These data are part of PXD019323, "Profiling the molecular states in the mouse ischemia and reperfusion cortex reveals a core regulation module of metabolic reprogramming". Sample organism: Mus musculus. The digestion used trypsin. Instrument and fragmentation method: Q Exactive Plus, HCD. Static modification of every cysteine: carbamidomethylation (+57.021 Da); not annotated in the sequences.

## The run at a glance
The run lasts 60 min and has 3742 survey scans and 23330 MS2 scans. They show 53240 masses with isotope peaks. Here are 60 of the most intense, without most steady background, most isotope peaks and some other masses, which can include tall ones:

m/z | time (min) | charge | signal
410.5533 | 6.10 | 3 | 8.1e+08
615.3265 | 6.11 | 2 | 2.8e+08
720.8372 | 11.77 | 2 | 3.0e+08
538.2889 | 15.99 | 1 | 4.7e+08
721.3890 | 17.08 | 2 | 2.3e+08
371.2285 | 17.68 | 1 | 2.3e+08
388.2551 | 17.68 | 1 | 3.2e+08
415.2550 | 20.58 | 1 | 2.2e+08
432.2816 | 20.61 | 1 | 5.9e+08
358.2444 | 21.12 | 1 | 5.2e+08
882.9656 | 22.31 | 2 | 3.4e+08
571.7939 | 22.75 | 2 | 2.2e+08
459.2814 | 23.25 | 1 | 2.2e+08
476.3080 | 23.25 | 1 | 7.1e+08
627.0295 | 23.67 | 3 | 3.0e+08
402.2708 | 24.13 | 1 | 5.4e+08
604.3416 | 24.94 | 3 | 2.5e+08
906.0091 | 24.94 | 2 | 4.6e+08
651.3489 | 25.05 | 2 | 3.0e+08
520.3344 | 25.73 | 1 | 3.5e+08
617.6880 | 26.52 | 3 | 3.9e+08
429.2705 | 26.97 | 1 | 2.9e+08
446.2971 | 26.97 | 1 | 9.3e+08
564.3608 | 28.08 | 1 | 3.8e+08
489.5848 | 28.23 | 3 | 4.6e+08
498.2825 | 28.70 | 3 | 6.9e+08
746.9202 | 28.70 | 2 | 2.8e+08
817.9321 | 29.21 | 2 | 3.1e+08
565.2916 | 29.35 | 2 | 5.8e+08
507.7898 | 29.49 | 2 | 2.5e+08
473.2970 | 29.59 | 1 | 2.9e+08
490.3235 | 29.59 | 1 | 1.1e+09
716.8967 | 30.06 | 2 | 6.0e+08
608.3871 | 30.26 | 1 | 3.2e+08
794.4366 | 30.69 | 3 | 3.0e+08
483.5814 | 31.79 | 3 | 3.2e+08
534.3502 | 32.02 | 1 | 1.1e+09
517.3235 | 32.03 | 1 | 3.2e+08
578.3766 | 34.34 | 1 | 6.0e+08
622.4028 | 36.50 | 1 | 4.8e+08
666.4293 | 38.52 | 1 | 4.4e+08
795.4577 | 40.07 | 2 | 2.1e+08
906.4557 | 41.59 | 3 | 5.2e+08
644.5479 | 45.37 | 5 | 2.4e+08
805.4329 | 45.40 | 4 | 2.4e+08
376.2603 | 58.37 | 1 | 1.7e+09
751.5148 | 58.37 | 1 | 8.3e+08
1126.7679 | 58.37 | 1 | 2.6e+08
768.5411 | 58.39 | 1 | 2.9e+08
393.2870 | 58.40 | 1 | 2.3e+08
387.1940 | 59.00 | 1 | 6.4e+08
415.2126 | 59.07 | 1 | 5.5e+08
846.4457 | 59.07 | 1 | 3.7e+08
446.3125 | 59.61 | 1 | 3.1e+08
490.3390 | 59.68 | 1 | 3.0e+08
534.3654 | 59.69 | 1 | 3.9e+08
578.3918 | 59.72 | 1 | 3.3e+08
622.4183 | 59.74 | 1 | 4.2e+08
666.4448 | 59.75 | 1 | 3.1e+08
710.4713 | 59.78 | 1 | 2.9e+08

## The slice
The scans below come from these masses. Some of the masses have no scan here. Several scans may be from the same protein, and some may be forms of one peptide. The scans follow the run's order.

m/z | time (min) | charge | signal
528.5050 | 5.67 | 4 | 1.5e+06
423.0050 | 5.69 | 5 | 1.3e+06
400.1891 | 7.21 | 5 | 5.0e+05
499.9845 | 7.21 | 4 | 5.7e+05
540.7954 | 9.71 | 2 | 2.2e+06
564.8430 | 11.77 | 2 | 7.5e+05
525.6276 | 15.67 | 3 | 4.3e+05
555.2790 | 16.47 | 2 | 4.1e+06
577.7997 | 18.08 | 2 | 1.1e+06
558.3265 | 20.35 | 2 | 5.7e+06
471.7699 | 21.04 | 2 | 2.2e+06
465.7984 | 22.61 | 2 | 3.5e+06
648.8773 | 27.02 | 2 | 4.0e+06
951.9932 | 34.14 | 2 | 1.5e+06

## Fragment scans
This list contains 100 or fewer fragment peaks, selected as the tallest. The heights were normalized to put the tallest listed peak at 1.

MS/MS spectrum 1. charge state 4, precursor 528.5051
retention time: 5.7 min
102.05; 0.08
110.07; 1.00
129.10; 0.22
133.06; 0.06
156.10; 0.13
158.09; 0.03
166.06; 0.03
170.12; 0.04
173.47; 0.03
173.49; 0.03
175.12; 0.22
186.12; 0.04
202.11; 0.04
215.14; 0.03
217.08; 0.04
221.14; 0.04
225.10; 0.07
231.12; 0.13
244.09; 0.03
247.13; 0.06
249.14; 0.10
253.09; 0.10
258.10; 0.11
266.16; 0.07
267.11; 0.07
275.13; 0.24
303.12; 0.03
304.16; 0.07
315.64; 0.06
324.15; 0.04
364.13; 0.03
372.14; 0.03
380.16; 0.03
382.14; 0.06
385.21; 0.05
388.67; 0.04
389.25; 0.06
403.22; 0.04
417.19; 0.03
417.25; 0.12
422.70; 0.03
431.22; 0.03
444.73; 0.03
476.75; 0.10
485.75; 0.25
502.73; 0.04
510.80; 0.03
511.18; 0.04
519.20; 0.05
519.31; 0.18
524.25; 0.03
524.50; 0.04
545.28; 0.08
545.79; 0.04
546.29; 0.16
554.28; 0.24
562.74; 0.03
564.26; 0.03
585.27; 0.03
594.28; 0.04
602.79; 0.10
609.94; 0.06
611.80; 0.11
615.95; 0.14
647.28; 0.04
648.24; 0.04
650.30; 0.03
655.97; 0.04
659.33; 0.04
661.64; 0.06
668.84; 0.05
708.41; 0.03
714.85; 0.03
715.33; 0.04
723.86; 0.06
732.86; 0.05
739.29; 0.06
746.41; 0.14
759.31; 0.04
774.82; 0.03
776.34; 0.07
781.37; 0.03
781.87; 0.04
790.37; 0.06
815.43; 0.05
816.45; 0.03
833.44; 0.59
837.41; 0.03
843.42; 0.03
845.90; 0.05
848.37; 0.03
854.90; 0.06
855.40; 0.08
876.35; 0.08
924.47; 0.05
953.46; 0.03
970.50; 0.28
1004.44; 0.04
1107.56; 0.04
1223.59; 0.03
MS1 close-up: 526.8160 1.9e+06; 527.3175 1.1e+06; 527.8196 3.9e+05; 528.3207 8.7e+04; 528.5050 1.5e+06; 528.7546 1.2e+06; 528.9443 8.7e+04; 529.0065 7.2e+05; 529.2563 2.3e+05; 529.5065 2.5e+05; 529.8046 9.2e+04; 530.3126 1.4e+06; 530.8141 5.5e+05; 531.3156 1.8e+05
Hits:
- KHHEDEIDHHSK[+72.0211]EIER, probability 90%
Fragment matches: [(110.07, "H immonium"), (833.44, "y6"), (970.50, "y7"), (485.75, "y7^2"), (554.28, "y8^2"), (275.13, "HH internal"), (175.12, "y1"), (546.29, "y4"), (746.41, "y5"), (615.95, "y14^3"), (417.25, "y3"), (611.80, "y9^2"), (476.75, "y7-H2O^2"), (249.14, "b2-NH3"), (253.09, "DH internal"), (602.79, "y9-H2O^2"), (545.28, "y8-H2O^2"), (102.05, "E immonium"), (855.40, "y13^2 isotope"), (304.16, "y2"), (267.11, "HE internal"), (266.16, "b2"), (776.34, "b6"), (225.10, "HS internal"), (247.13, "HH-CO internal"), (790.37, "y12^2"), (723.86, "y11-H2O^2"), (315.64, "b5-NH3^2"), (661.64, "y15^3"), (854.90, "y13^2"), (382.14, "HED internal"), (732.86, "y11^2"), (815.43, "y6-H2O"), (519.20, "HHED internal"), (845.90, "y13-H2O^2"), (385.21, "b3-H2O"), (511.18, "HEDE internal"), (324.15, "b5^2"), (1107.56, "y8"), (1004.44, "b8"), (781.87, "y12-H2O^2 isotope"), (759.31, "b6-NH3"), (403.22, "b3"), (388.67, "b6^2"), (659.33, "y10-H2O^2"), (502.73, "b8^2"), (524.50, "p-NH3^4 isotope"), (781.37, "y12-H2O^2"), (364.13, "HED-H2O internal"), (562.74, "b9-NH3^2"), (380.16, "b6-NH3^2"), (524.25, "p-NH3^4"), (158.09, "y1-NH3")]

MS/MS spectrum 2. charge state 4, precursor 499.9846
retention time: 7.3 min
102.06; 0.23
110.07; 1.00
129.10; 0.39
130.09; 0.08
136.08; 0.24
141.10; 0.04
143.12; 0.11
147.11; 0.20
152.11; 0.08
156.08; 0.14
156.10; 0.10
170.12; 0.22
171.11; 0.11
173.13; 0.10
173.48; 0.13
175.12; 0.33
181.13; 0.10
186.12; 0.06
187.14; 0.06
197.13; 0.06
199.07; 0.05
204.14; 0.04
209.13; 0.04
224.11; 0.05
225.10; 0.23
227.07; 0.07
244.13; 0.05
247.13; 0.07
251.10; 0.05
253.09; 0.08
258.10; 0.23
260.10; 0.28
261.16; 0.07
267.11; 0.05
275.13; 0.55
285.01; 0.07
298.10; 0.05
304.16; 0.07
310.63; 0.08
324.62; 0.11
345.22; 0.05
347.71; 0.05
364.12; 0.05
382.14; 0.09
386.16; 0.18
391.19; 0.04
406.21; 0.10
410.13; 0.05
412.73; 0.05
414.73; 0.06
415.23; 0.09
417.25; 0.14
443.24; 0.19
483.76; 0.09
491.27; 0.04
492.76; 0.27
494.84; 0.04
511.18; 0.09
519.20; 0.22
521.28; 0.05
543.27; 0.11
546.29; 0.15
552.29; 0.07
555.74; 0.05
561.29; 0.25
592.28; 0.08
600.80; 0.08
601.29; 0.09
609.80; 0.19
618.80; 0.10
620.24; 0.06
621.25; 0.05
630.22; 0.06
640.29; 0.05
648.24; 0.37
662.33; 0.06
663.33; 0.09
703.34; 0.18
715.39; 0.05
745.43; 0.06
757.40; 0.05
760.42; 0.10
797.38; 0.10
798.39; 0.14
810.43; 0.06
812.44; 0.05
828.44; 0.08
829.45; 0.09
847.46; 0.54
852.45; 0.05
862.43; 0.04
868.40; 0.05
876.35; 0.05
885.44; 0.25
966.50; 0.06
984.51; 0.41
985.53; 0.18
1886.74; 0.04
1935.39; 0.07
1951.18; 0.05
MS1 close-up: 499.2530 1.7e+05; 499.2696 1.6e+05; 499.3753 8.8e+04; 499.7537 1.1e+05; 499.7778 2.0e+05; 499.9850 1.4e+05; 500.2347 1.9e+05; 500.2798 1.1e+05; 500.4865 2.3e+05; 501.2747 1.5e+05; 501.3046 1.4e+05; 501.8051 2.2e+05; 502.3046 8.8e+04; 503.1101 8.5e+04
Against scan 1, this peptide measures about 114.08 Da lighter. Shared peaks include that scan's y1, y2, y3 and y4.
Hits:
- HHEDEIDHHSK[+86.0368]EIER, probability 90%
Fragment matches: [(110.07, "H immonium"), (275.13, "b2"), (847.46, "y6"), (984.51, "y7"), (648.24, "b5"), (175.12, "y1"), (260.10, "b4^2"), (492.76, "y7^2"), (561.29, "y8^2"), (102.06, "E immonium"), (225.10, "HS internal"), (519.20, "b4"), (609.80, "y9-H2O^2"), (386.16, "b3-H2O"), (546.29, "y4"), (417.25, "y3"), (324.62, "b5^2"), (618.80, "y9^2"), (760.42, "y5"), (797.38, "y12^2"), (829.45, "y6-H2O"), (382.14, "HED internal"), (511.18, "HEDE internal"), (415.23, "y6-H2O^2"), (483.76, "y7-H2O^2"), (253.09, "DH internal"), (552.29, "y8-H2O^2"), (247.13, "a2"), (304.16, "y2"), (966.50, "y7-H2O"), (630.22, "b5-H2O"), (267.11, "HE internal"), (251.10, "b4-H2O^2"), (876.35, "b7"), (209.13, "y3^2")]

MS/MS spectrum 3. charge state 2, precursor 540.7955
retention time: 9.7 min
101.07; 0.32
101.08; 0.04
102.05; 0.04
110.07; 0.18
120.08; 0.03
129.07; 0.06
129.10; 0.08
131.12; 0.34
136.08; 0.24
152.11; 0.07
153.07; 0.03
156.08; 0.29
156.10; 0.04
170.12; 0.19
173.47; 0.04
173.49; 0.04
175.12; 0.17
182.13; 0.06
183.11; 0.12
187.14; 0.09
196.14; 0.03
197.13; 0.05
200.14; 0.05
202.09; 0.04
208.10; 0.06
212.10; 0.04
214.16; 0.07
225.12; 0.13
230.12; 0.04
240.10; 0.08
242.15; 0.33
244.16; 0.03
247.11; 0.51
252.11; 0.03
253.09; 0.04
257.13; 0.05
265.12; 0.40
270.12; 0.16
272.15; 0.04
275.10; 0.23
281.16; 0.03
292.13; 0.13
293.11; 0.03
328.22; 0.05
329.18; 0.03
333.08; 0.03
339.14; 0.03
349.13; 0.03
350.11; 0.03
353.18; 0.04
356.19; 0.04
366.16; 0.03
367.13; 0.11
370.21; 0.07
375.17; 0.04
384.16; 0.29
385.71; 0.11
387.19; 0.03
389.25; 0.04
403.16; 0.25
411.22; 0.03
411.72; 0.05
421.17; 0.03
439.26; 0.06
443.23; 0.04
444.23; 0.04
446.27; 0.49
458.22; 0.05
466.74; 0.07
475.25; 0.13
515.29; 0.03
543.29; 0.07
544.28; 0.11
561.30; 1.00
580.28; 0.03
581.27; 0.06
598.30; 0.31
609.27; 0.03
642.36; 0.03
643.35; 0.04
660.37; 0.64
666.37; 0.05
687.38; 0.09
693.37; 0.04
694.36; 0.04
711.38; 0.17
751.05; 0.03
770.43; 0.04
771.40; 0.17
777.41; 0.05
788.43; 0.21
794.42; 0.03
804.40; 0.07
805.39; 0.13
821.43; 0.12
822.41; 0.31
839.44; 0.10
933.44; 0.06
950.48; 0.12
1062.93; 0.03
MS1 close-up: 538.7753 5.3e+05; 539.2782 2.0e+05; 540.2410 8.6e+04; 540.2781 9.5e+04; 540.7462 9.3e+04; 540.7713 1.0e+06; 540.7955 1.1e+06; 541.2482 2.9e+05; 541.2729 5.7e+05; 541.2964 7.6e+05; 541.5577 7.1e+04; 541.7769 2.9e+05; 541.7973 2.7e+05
Hits:
- IQQLK[+86.0368]NNH, probability 90%
Fragment matches: [(242.15, "b2"), (101.07, "Q immonium"), (822.41, "y6-NH3"), (598.30, "y4"), (384.16, "y3"), (156.08, "y1"), (110.07, "H immonium"), (711.38, "y5"), (270.12, "y2"), (225.12, "b2-NH3"), (367.13, "y3-NH3"), (839.44, "y6"), (370.21, "b3"), (214.16, "a2"), (581.27, "y4-NH3"), (353.18, "b3-NH3"), (253.09, "y2-NH3"), (356.19, "y5^2"), (443.23, "K[+86.0368]NN internal"), (252.11, "y2-H2O")]

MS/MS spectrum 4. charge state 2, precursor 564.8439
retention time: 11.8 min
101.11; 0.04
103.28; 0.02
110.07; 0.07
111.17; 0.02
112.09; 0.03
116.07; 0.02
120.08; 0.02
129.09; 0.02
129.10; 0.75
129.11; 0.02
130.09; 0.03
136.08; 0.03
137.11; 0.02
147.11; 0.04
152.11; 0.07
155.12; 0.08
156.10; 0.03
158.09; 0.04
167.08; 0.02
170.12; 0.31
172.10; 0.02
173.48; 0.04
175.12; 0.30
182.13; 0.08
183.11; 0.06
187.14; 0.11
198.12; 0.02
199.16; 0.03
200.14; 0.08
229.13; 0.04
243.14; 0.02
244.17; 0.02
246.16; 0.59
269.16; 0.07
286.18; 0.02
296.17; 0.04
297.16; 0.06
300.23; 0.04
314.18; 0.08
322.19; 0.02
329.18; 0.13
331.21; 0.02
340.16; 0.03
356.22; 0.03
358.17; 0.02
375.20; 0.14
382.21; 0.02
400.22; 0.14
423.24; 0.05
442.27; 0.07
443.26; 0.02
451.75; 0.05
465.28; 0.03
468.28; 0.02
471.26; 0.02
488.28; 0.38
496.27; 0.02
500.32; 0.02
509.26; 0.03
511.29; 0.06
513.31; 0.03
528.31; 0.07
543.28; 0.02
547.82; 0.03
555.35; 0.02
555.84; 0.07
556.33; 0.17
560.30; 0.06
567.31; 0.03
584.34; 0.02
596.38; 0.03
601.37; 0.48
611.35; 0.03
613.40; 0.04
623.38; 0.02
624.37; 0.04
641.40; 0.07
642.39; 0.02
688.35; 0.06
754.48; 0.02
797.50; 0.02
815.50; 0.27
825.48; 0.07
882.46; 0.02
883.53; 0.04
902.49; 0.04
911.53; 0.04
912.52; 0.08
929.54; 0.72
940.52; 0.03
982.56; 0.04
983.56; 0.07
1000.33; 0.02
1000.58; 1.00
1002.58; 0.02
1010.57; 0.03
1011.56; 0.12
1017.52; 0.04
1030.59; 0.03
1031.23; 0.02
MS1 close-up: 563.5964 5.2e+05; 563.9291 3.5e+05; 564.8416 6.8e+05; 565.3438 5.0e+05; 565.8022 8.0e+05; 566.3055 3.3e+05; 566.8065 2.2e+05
Hits:
- KANK[+86.0368]ILEAR, probability 90%
Fragment matches: [(1000.58, "y8"), (929.54, "y7"), (246.16, "y2"), (601.37, "y5"), (488.28, "y4"), (175.12, "y1"), (815.50, "y6"), (556.33, "p-NH3^2"), (375.20, "y3"), (400.22, "ANK[+86.0368] internal"), (329.18, "NK[+86.0368] internal"), (314.18, "b3"), (912.52, "y7-NH3"), (200.14, "b2"), (182.13, "b2-H2O"), (983.56, "y8-NH3"), (555.84, "p-H2O^2"), (641.40, "b5"), (528.31, "b4"), (442.27, "b7^2"), (183.11, "b2-NH3"), (297.16, "b3-NH3"), (511.29, "b4-NH3"), (883.53, "b7"), (158.09, "y1-NH3"), (229.13, "y2-NH3"), (613.40, "a5"), (296.17, "b3-H2O"), (911.53, "y7-H2O"), (624.37, "b5-NH3"), (982.56, "y8-H2O"), (101.11, "a1"), (112.09, "R-NH3 immonium"), (513.31, "ANK[+86.0368]I internal"), (465.28, "y7^2"), (356.22, "ILE internal"), (500.32, "a4"), (243.14, "LE internal"), (584.34, "y5-NH3"), (555.35, "NK[+86.0368]IL internal"), (358.17, "y3-NH3"), (129.11, "R immonium"), (797.50, "y6-H2O"), (471.26, "y4-NH3"), (754.48, "b6")]

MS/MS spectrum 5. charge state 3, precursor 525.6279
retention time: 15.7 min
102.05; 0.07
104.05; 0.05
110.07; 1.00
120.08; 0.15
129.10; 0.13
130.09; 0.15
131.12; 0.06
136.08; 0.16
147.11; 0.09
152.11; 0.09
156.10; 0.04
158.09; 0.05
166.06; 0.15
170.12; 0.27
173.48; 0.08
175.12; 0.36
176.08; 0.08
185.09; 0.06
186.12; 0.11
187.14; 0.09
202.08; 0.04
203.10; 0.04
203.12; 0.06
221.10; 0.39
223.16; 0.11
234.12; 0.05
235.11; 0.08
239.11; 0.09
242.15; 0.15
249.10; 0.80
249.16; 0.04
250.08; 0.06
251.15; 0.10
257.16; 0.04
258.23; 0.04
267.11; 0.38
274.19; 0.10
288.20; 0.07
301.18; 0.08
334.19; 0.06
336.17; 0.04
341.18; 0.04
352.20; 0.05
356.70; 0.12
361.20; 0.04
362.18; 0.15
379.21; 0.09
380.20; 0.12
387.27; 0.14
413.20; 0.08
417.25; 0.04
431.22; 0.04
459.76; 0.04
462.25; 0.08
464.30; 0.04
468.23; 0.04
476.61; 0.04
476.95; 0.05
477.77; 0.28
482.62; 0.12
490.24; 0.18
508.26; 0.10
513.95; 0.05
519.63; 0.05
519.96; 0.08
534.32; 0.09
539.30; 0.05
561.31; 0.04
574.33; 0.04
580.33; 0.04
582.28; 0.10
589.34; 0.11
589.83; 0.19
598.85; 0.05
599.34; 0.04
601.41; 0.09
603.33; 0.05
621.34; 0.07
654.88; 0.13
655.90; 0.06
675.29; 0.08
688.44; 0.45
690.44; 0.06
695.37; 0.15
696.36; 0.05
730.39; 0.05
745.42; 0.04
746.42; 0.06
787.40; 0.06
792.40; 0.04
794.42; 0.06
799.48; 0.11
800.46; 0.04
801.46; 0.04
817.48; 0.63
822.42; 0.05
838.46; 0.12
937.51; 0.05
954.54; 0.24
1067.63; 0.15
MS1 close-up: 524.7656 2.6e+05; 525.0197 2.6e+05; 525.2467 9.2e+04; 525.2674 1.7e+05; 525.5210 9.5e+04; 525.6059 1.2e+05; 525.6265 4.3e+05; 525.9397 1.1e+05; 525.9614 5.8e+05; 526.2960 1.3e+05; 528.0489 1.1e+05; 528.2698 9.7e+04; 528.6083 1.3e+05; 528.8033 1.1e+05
Hits:
- EHIQLHESK[+86.0368]IVR, probability 90%
Fragment matches: [(110.07, "H immonium"), (249.10, "b2-H2O"), (817.48, "y6"), (688.44, "y5"), (267.11, "b2"), (175.12, "y1"), (477.77, "y7^2"), (954.54, "y7"), (589.83, "y9-NH3^2"), (490.24, "b4-H2O"), (1067.63, "y8"), (242.15, "IQ internal"), (362.18, "b3-H2O"), (387.27, "y3"), (654.88, "y10^2"), (380.20, "b3"), (482.62, "y11^3"), (223.16, "HI-CO internal"), (589.34, "y9-H2O^2"), (799.48, "y6-H2O"), (251.15, "HI internal"), (508.26, "b4"), (274.19, "y2"), (239.11, "a2"), (601.41, "y4"), (379.21, "HIQ internal"), (534.32, "y8^2"), (519.96, "p-NH3^3"), (413.20, "ESK[+86.0368]-H2O internal"), (102.05, "a1"), (621.34, "b5"), (603.33, "b5-H2O"), (519.63, "p-H2O^3"), (937.51, "y7-NH3"), (352.20, "a3"), (158.09, "y1-NH3"), (431.22, "ESK[+86.0368] internal"), (257.16, "y2-NH3"), (800.46, "y6-NH3"), (801.46, "y6-NH3 isotope")]

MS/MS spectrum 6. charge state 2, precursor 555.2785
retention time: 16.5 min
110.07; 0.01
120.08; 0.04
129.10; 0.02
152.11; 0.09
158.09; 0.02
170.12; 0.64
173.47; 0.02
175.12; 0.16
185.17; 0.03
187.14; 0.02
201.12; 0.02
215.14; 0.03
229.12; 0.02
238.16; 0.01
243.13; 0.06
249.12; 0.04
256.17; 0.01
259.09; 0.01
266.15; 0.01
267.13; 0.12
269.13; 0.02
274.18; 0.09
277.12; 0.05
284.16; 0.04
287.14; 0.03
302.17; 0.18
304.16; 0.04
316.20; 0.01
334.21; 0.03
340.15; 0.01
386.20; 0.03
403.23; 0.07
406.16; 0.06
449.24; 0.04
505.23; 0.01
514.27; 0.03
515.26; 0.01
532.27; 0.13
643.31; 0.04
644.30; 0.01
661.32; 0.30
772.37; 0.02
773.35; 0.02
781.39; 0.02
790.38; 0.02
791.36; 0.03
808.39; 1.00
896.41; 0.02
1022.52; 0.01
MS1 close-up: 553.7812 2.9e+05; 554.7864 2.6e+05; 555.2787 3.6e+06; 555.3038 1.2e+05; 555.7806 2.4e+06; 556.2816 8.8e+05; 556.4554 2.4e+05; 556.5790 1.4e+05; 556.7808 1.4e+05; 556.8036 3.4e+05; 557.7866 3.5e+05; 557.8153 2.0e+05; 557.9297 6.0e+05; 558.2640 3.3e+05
Hits:
- SK[+86.0368]FEEVER, probability 90%
Fragment matches: [(808.39, "y6"), (661.32, "y5"), (302.17, "b2"), (175.12, "y1"), (532.27, "y4"), (274.18, "a2"), (403.23, "y3"), (406.16, "FEE internal"), (277.12, "FE internal"), (249.12, "FE-CO internal"), (643.31, "y5-H2O"), (449.24, "b3"), (120.08, "F immonium"), (284.16, "b2-H2O"), (304.16, "y2"), (287.14, "y2-NH3"), (386.20, "y3-NH3"), (514.27, "y4-H2O"), (791.36, "y6-NH3"), (201.12, "EV-CO internal"), (158.09, "y1-NH3"), (229.12, "EV internal"), (790.38, "y6-H2O"), (1022.52, "y7"), (505.23, "FEEV internal"), (644.30, "y5-NH3"), (259.09, "EE internal")]

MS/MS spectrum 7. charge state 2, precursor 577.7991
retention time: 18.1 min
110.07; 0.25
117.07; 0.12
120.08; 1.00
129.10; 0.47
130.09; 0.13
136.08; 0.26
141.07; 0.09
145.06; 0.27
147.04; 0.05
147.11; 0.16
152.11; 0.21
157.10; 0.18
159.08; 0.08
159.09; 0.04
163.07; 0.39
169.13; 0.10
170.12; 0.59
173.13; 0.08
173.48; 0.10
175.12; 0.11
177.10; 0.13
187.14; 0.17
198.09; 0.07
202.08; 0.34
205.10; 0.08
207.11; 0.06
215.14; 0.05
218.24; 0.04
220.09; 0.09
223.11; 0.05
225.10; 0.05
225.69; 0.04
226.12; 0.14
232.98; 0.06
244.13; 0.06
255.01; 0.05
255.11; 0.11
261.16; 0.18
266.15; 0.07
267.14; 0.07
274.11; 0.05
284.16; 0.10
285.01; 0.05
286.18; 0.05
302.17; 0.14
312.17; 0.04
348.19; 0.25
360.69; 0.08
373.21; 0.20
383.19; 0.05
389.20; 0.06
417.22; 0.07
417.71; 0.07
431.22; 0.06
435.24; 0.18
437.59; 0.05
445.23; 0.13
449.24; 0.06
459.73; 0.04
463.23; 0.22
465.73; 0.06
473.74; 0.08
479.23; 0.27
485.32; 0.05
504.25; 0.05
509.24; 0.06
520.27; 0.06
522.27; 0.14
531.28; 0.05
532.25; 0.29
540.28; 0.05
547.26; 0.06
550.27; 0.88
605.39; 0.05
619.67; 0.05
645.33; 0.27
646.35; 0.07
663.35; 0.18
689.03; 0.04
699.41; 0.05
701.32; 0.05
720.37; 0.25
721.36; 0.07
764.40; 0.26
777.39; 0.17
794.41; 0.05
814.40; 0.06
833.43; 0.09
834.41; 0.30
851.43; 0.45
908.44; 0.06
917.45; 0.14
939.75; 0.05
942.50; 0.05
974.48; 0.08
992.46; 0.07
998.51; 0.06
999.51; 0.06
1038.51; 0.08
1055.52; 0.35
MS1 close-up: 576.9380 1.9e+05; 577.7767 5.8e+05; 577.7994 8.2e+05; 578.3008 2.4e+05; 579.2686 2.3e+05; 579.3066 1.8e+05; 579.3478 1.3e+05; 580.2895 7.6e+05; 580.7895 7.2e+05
Hits:
- VGFSK[+86.0368]AMSNK, probability 90%
Fragment matches: [(120.08, "F immonium"), (550.27, "y5"), (129.10, "a2"), (851.43, "y7"), (1055.52, "y9"), (532.25, "y5-H2O"), (479.23, "y4"), (764.40, "y6"), (348.19, "y3"), (373.21, "SK[+86.0368]A internal"), (261.16, "y2"), (157.10, "b2"), (147.11, "y1"), (130.09, "y1-NH3"), (833.43, "y7-H2O"), (449.24, "FSK[+86.0368] internal"), (244.13, "y2-NH3"), (520.27, "FSK[+86.0368]A internal"), (504.25, "SK[+86.0368]AM internal")]

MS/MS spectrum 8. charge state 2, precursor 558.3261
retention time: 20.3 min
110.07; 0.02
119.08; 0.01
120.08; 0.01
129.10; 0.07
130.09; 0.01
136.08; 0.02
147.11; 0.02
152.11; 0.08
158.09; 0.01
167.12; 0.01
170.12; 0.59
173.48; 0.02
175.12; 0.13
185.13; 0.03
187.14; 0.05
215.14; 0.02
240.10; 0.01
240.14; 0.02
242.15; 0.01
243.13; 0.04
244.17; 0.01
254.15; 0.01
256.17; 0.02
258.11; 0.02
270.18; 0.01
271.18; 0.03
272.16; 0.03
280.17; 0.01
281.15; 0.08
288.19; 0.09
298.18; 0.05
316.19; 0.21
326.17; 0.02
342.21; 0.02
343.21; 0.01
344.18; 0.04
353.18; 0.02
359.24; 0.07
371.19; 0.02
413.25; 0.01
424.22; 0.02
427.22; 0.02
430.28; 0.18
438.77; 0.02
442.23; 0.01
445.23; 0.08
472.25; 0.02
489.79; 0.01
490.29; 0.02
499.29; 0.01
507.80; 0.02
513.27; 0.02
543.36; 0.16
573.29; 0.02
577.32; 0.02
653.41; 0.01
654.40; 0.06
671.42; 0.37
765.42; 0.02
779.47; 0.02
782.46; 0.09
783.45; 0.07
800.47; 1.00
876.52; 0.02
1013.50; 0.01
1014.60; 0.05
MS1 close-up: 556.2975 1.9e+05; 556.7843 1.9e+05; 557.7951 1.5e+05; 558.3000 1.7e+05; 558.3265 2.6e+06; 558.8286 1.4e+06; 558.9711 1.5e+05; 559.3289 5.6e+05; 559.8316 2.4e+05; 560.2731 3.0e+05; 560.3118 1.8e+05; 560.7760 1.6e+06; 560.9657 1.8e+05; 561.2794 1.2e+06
Hits:
- TK[+86.0368]EQLAALR, probability 90%
Fragment matches: [(800.47, "y7"), (671.42, "y6"), (316.19, "b2"), (430.28, "y4"), (543.36, "y5"), (175.12, "y1"), (782.46, "y7-H2O"), (288.19, "a2"), (445.23, "b3"), (359.24, "y3"), (654.40, "y6-NH3"), (298.18, "b2-H2O"), (1014.60, "y8"), (344.18, "K[+86.0368]E internal"), (185.13, "LA internal"), (271.18, "y2-NH3"), (258.11, "EQ internal"), (427.22, "b3-H2O"), (507.80, "y8^2"), (371.19, "EQL internal"), (326.17, "K[+86.0368]E-H2O internal"), (472.25, "K[+86.0368]EQ internal"), (256.17, "LAA internal"), (353.18, "EQL-H2O internal"), (573.29, "b4"), (342.21, "y3-NH3"), (158.09, "y1-NH3"), (413.25, "y4-NH3"), (442.23, "EQLA internal"), (242.15, "QL internal"), (240.10, "EQ-H2O internal"), (499.29, "y8-NH3^2")]

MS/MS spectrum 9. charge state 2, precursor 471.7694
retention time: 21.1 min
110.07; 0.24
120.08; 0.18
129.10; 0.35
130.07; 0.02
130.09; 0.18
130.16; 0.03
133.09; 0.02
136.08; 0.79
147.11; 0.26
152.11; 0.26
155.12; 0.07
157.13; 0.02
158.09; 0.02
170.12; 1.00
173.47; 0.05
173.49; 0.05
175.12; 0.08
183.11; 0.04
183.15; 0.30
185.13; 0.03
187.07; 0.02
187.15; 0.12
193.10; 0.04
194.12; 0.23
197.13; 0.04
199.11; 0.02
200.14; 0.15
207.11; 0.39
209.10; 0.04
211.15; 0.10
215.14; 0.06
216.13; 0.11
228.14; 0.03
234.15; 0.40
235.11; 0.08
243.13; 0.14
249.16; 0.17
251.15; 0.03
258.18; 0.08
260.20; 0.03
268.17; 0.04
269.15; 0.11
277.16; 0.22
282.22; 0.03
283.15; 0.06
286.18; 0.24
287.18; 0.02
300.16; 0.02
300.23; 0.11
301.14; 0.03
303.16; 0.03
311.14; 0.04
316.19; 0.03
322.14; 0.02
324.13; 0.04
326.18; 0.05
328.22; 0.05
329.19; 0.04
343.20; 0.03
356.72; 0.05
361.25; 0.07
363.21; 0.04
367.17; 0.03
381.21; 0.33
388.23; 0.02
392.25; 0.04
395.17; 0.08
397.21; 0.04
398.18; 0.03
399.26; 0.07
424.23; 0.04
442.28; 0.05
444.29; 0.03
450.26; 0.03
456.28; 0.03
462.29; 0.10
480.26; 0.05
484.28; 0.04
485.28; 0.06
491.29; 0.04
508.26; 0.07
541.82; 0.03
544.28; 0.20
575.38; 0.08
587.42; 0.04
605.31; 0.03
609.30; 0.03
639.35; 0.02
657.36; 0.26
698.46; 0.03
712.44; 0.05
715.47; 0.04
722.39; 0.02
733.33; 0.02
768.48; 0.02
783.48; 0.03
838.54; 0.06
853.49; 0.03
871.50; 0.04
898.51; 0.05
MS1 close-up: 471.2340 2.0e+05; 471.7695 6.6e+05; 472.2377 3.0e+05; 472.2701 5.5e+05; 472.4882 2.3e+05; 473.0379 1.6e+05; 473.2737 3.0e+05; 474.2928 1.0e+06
Hits:
- AK[+86.0368]LYFSK, probability 90%
Fragment matches: [(136.08, "Y immonium"), (234.15, "y2"), (129.10, "y1-H2O"), (381.21, "y3"), (657.36, "y5"), (147.11, "y1"), (286.18, "b2"), (544.28, "y4"), (120.08, "F immonium"), (130.09, "y1-NH3"), (216.13, "y2-H2O"), (269.15, "b2-NH3"), (258.18, "a2"), (399.26, "b3"), (363.21, "y3-H2O"), (268.17, "b2-H2O"), (491.29, "K[+86.0368]LY internal"), (871.50, "y6"), (398.18, "YFS internal"), (853.49, "y6-H2O"), (639.35, "y5-H2O")]

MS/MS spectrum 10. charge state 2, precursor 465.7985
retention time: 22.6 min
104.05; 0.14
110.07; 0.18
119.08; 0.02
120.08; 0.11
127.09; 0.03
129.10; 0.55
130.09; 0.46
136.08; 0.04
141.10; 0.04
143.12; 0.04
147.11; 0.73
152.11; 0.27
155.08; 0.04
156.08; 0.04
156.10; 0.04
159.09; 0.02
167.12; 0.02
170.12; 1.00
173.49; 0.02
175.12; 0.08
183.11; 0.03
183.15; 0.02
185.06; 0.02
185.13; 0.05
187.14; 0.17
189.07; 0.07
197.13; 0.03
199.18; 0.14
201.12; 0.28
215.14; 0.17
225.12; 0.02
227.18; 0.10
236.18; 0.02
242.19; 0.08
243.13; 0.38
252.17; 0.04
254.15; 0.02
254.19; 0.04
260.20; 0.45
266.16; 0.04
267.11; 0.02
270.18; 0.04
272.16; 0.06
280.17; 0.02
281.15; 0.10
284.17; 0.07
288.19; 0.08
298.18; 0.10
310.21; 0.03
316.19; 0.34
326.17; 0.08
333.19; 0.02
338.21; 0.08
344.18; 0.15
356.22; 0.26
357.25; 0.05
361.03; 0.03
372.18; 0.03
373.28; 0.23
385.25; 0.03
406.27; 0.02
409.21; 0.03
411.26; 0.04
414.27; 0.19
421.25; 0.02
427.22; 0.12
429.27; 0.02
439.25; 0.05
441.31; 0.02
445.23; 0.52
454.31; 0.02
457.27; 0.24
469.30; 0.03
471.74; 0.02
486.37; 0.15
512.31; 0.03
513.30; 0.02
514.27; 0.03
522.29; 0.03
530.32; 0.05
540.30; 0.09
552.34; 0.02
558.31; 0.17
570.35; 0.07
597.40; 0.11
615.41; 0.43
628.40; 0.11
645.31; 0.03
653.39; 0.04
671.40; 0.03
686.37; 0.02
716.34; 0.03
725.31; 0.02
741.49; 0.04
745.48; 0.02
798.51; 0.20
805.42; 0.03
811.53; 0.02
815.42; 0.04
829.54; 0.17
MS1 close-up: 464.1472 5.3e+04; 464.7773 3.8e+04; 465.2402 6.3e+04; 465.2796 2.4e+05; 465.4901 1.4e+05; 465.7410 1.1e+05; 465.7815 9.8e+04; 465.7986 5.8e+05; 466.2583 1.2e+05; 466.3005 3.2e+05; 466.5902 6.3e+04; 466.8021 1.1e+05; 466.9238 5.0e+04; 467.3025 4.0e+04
Hits:
- K[+86.0368]TELLLK, probability 90%
Fragment matches: [(147.11, "y1"), (129.10, "y1-H2O"), (445.23, "b3"), (130.09, "y1-NH3"), (260.20, "y2"), (615.41, "y5"), (316.19, "b2"), (356.22, "ELL internal"), (457.27, "TELL internal"), (373.28, "y3"), (187.14, "a1"), (558.31, "b4"), (344.18, "TEL internal"), (486.37, "y4"), (427.22, "b3-H2O"), (597.40, "y5-H2O"), (298.18, "b2-H2O"), (540.30, "b4-H2O"), (326.17, "TEL-H2O internal"), (242.19, "y2-H2O"), (338.21, "ELL-H2O internal"), (288.19, "a2"), (530.32, "a4"), (653.39, "b5-H2O"), (469.30, "ELLL internal"), (671.40, "b5")]

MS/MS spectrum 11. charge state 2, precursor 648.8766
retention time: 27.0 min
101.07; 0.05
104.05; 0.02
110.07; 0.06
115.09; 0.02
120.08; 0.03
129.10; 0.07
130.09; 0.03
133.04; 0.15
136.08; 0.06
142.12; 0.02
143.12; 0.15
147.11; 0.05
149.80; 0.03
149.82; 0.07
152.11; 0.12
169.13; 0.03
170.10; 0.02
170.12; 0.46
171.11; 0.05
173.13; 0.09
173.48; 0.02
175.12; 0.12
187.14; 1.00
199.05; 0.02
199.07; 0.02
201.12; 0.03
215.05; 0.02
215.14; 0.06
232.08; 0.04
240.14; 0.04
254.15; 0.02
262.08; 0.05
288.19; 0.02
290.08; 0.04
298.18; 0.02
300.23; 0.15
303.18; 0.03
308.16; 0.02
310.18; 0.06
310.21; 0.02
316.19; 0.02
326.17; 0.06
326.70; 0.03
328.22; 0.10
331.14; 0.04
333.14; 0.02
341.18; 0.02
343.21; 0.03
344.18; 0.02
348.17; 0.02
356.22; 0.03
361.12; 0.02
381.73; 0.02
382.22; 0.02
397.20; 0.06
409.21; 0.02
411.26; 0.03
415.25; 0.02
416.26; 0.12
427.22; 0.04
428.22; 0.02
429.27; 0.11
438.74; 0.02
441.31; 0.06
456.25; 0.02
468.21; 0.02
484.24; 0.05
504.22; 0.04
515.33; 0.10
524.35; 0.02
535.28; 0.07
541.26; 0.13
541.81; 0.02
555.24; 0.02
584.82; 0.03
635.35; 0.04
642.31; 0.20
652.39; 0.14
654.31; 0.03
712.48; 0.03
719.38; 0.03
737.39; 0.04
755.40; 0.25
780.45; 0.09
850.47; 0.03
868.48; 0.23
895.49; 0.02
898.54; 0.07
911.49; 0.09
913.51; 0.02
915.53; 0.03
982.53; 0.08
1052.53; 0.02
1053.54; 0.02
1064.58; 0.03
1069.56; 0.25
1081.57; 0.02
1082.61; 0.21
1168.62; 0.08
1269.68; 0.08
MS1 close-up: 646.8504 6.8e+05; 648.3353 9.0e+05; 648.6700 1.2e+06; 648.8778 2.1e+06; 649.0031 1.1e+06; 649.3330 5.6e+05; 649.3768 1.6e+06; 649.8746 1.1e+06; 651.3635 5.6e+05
Hits:
- TIK[+86.0368]LLTGSSYK, probability 90%
Fragment matches: [(187.14, "a2"), (755.40, "y7"), (868.48, "y8"), (1082.61, "y9"), (642.31, "y6"), (541.26, "y5"), (429.27, "b3"), (328.22, "b5^2"), (129.10, "y1-H2O"), (136.08, "Y immonium"), (310.18, "y2"), (215.14, "b2"), (441.31, "IK[+86.0368]L internal"), (147.11, "y1"), (484.24, "y4"), (737.39, "y7-H2O"), (130.09, "y1-NH3"), (411.26, "b3-H2O"), (850.47, "y8-H2O"), (333.14, "TGSS internal"), (524.35, "b4-H2O"), (541.81, "y9^2")]

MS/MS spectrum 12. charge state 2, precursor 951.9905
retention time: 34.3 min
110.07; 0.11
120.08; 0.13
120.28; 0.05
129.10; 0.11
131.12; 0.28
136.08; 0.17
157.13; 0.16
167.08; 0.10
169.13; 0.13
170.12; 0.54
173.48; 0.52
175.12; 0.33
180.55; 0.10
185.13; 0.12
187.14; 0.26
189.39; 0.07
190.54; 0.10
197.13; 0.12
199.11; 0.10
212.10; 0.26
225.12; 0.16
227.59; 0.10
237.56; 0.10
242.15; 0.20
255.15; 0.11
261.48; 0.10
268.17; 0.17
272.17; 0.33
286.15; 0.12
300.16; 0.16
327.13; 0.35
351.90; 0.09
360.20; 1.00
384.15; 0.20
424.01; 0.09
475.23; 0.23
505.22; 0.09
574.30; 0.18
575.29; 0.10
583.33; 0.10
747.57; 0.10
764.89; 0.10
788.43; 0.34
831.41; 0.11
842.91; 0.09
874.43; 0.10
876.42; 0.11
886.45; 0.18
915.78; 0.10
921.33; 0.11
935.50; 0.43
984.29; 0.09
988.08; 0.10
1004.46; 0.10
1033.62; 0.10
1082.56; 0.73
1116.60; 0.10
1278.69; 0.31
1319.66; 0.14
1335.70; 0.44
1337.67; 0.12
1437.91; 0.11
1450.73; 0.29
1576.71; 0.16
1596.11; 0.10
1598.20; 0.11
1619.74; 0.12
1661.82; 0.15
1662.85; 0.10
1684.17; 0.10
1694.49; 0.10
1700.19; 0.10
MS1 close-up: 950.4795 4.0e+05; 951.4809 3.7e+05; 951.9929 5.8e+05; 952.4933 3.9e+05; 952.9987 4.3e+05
Hits:
- IQPNDGPVFFK[+86.0368]VDGQR, probability 90%
Fragment matches: [(360.20, "y3"), (1082.56, "y8"), (1335.70, "y11"), (935.50, "y7"), (327.13, "PND internal"), (788.43, "y6"), (175.12, "y1"), (1278.69, "y10"), (1450.73, "y12"), (212.10, "PN internal"), (475.23, "y4"), (384.15, "PNDG internal"), (242.15, "b2"), (886.45, "y15-H2O^2"), (574.30, "y5"), (225.12, "b2-NH3"), (1661.82, "y14"), (120.08, "F immonium"), (286.15, "y2-NH3"), (831.41, "y14^2")]

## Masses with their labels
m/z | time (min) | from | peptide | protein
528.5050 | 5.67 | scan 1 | KHHEDEIDHHSK[+72.0211]EIER | Atp5if1
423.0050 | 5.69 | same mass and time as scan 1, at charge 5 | KHHEDEIDHHSK[+72.0211]EIER | Atp5if1
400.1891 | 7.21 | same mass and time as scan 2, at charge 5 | HHEDEIDHHSK[+86.0368]EIER | Atp5if1
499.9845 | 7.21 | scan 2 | HHEDEIDHHSK[+86.0368]EIER | Atp5if1
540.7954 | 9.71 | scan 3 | IQQLK[+86.0368]NNH | Atp5if1
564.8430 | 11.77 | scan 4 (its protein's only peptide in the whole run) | KANK[+86.0368]ILEAR | Slc44a2 (rests on one peptide)
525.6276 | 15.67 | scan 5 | EHIQLHESK[+86.0368]IVR | Agl
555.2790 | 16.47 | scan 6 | SK[+86.0368]FEEVER | Prkcsh
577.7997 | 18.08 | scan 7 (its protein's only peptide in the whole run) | VGFSK[+86.0368]AMSNK | Farsa (rests on one peptide)
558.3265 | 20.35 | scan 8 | TK[+86.0368]EQLAALR | Atp5if1
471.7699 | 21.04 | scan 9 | AK[+86.0368]LYFSK | Agl
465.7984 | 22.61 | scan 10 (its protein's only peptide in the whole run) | K[+86.0368]TELLLK | Ccdc146 (rests on one peptide)
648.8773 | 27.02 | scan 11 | TIK[+86.0368]LLTGSSYK | Cnrip1
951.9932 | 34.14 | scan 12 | IQPNDGPVFFK[+86.0368]VDGQR | Cnrip1

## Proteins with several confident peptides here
- Scans 1, 2, 3 and 8: 4 peptides of ATPase inhibitor, mitochondrial (Atp5if1, O35143). These scans cover residues 63-87 and 99-106 of its 106 residues.
- Scans 5 and 9: 2 peptides of Glycogen debranching enzyme (Agl, F8VPN4). These scans cover residues 808-819 and 1461-1467 of its 1532 residues.
- Scans 11 and 12: 2 peptides of CB1 cannabinoid receptor-interacting protein 1 (Cnrip1, Q5M8N0). These scans cover residues 16-31 and 37-47 of its 164 residues.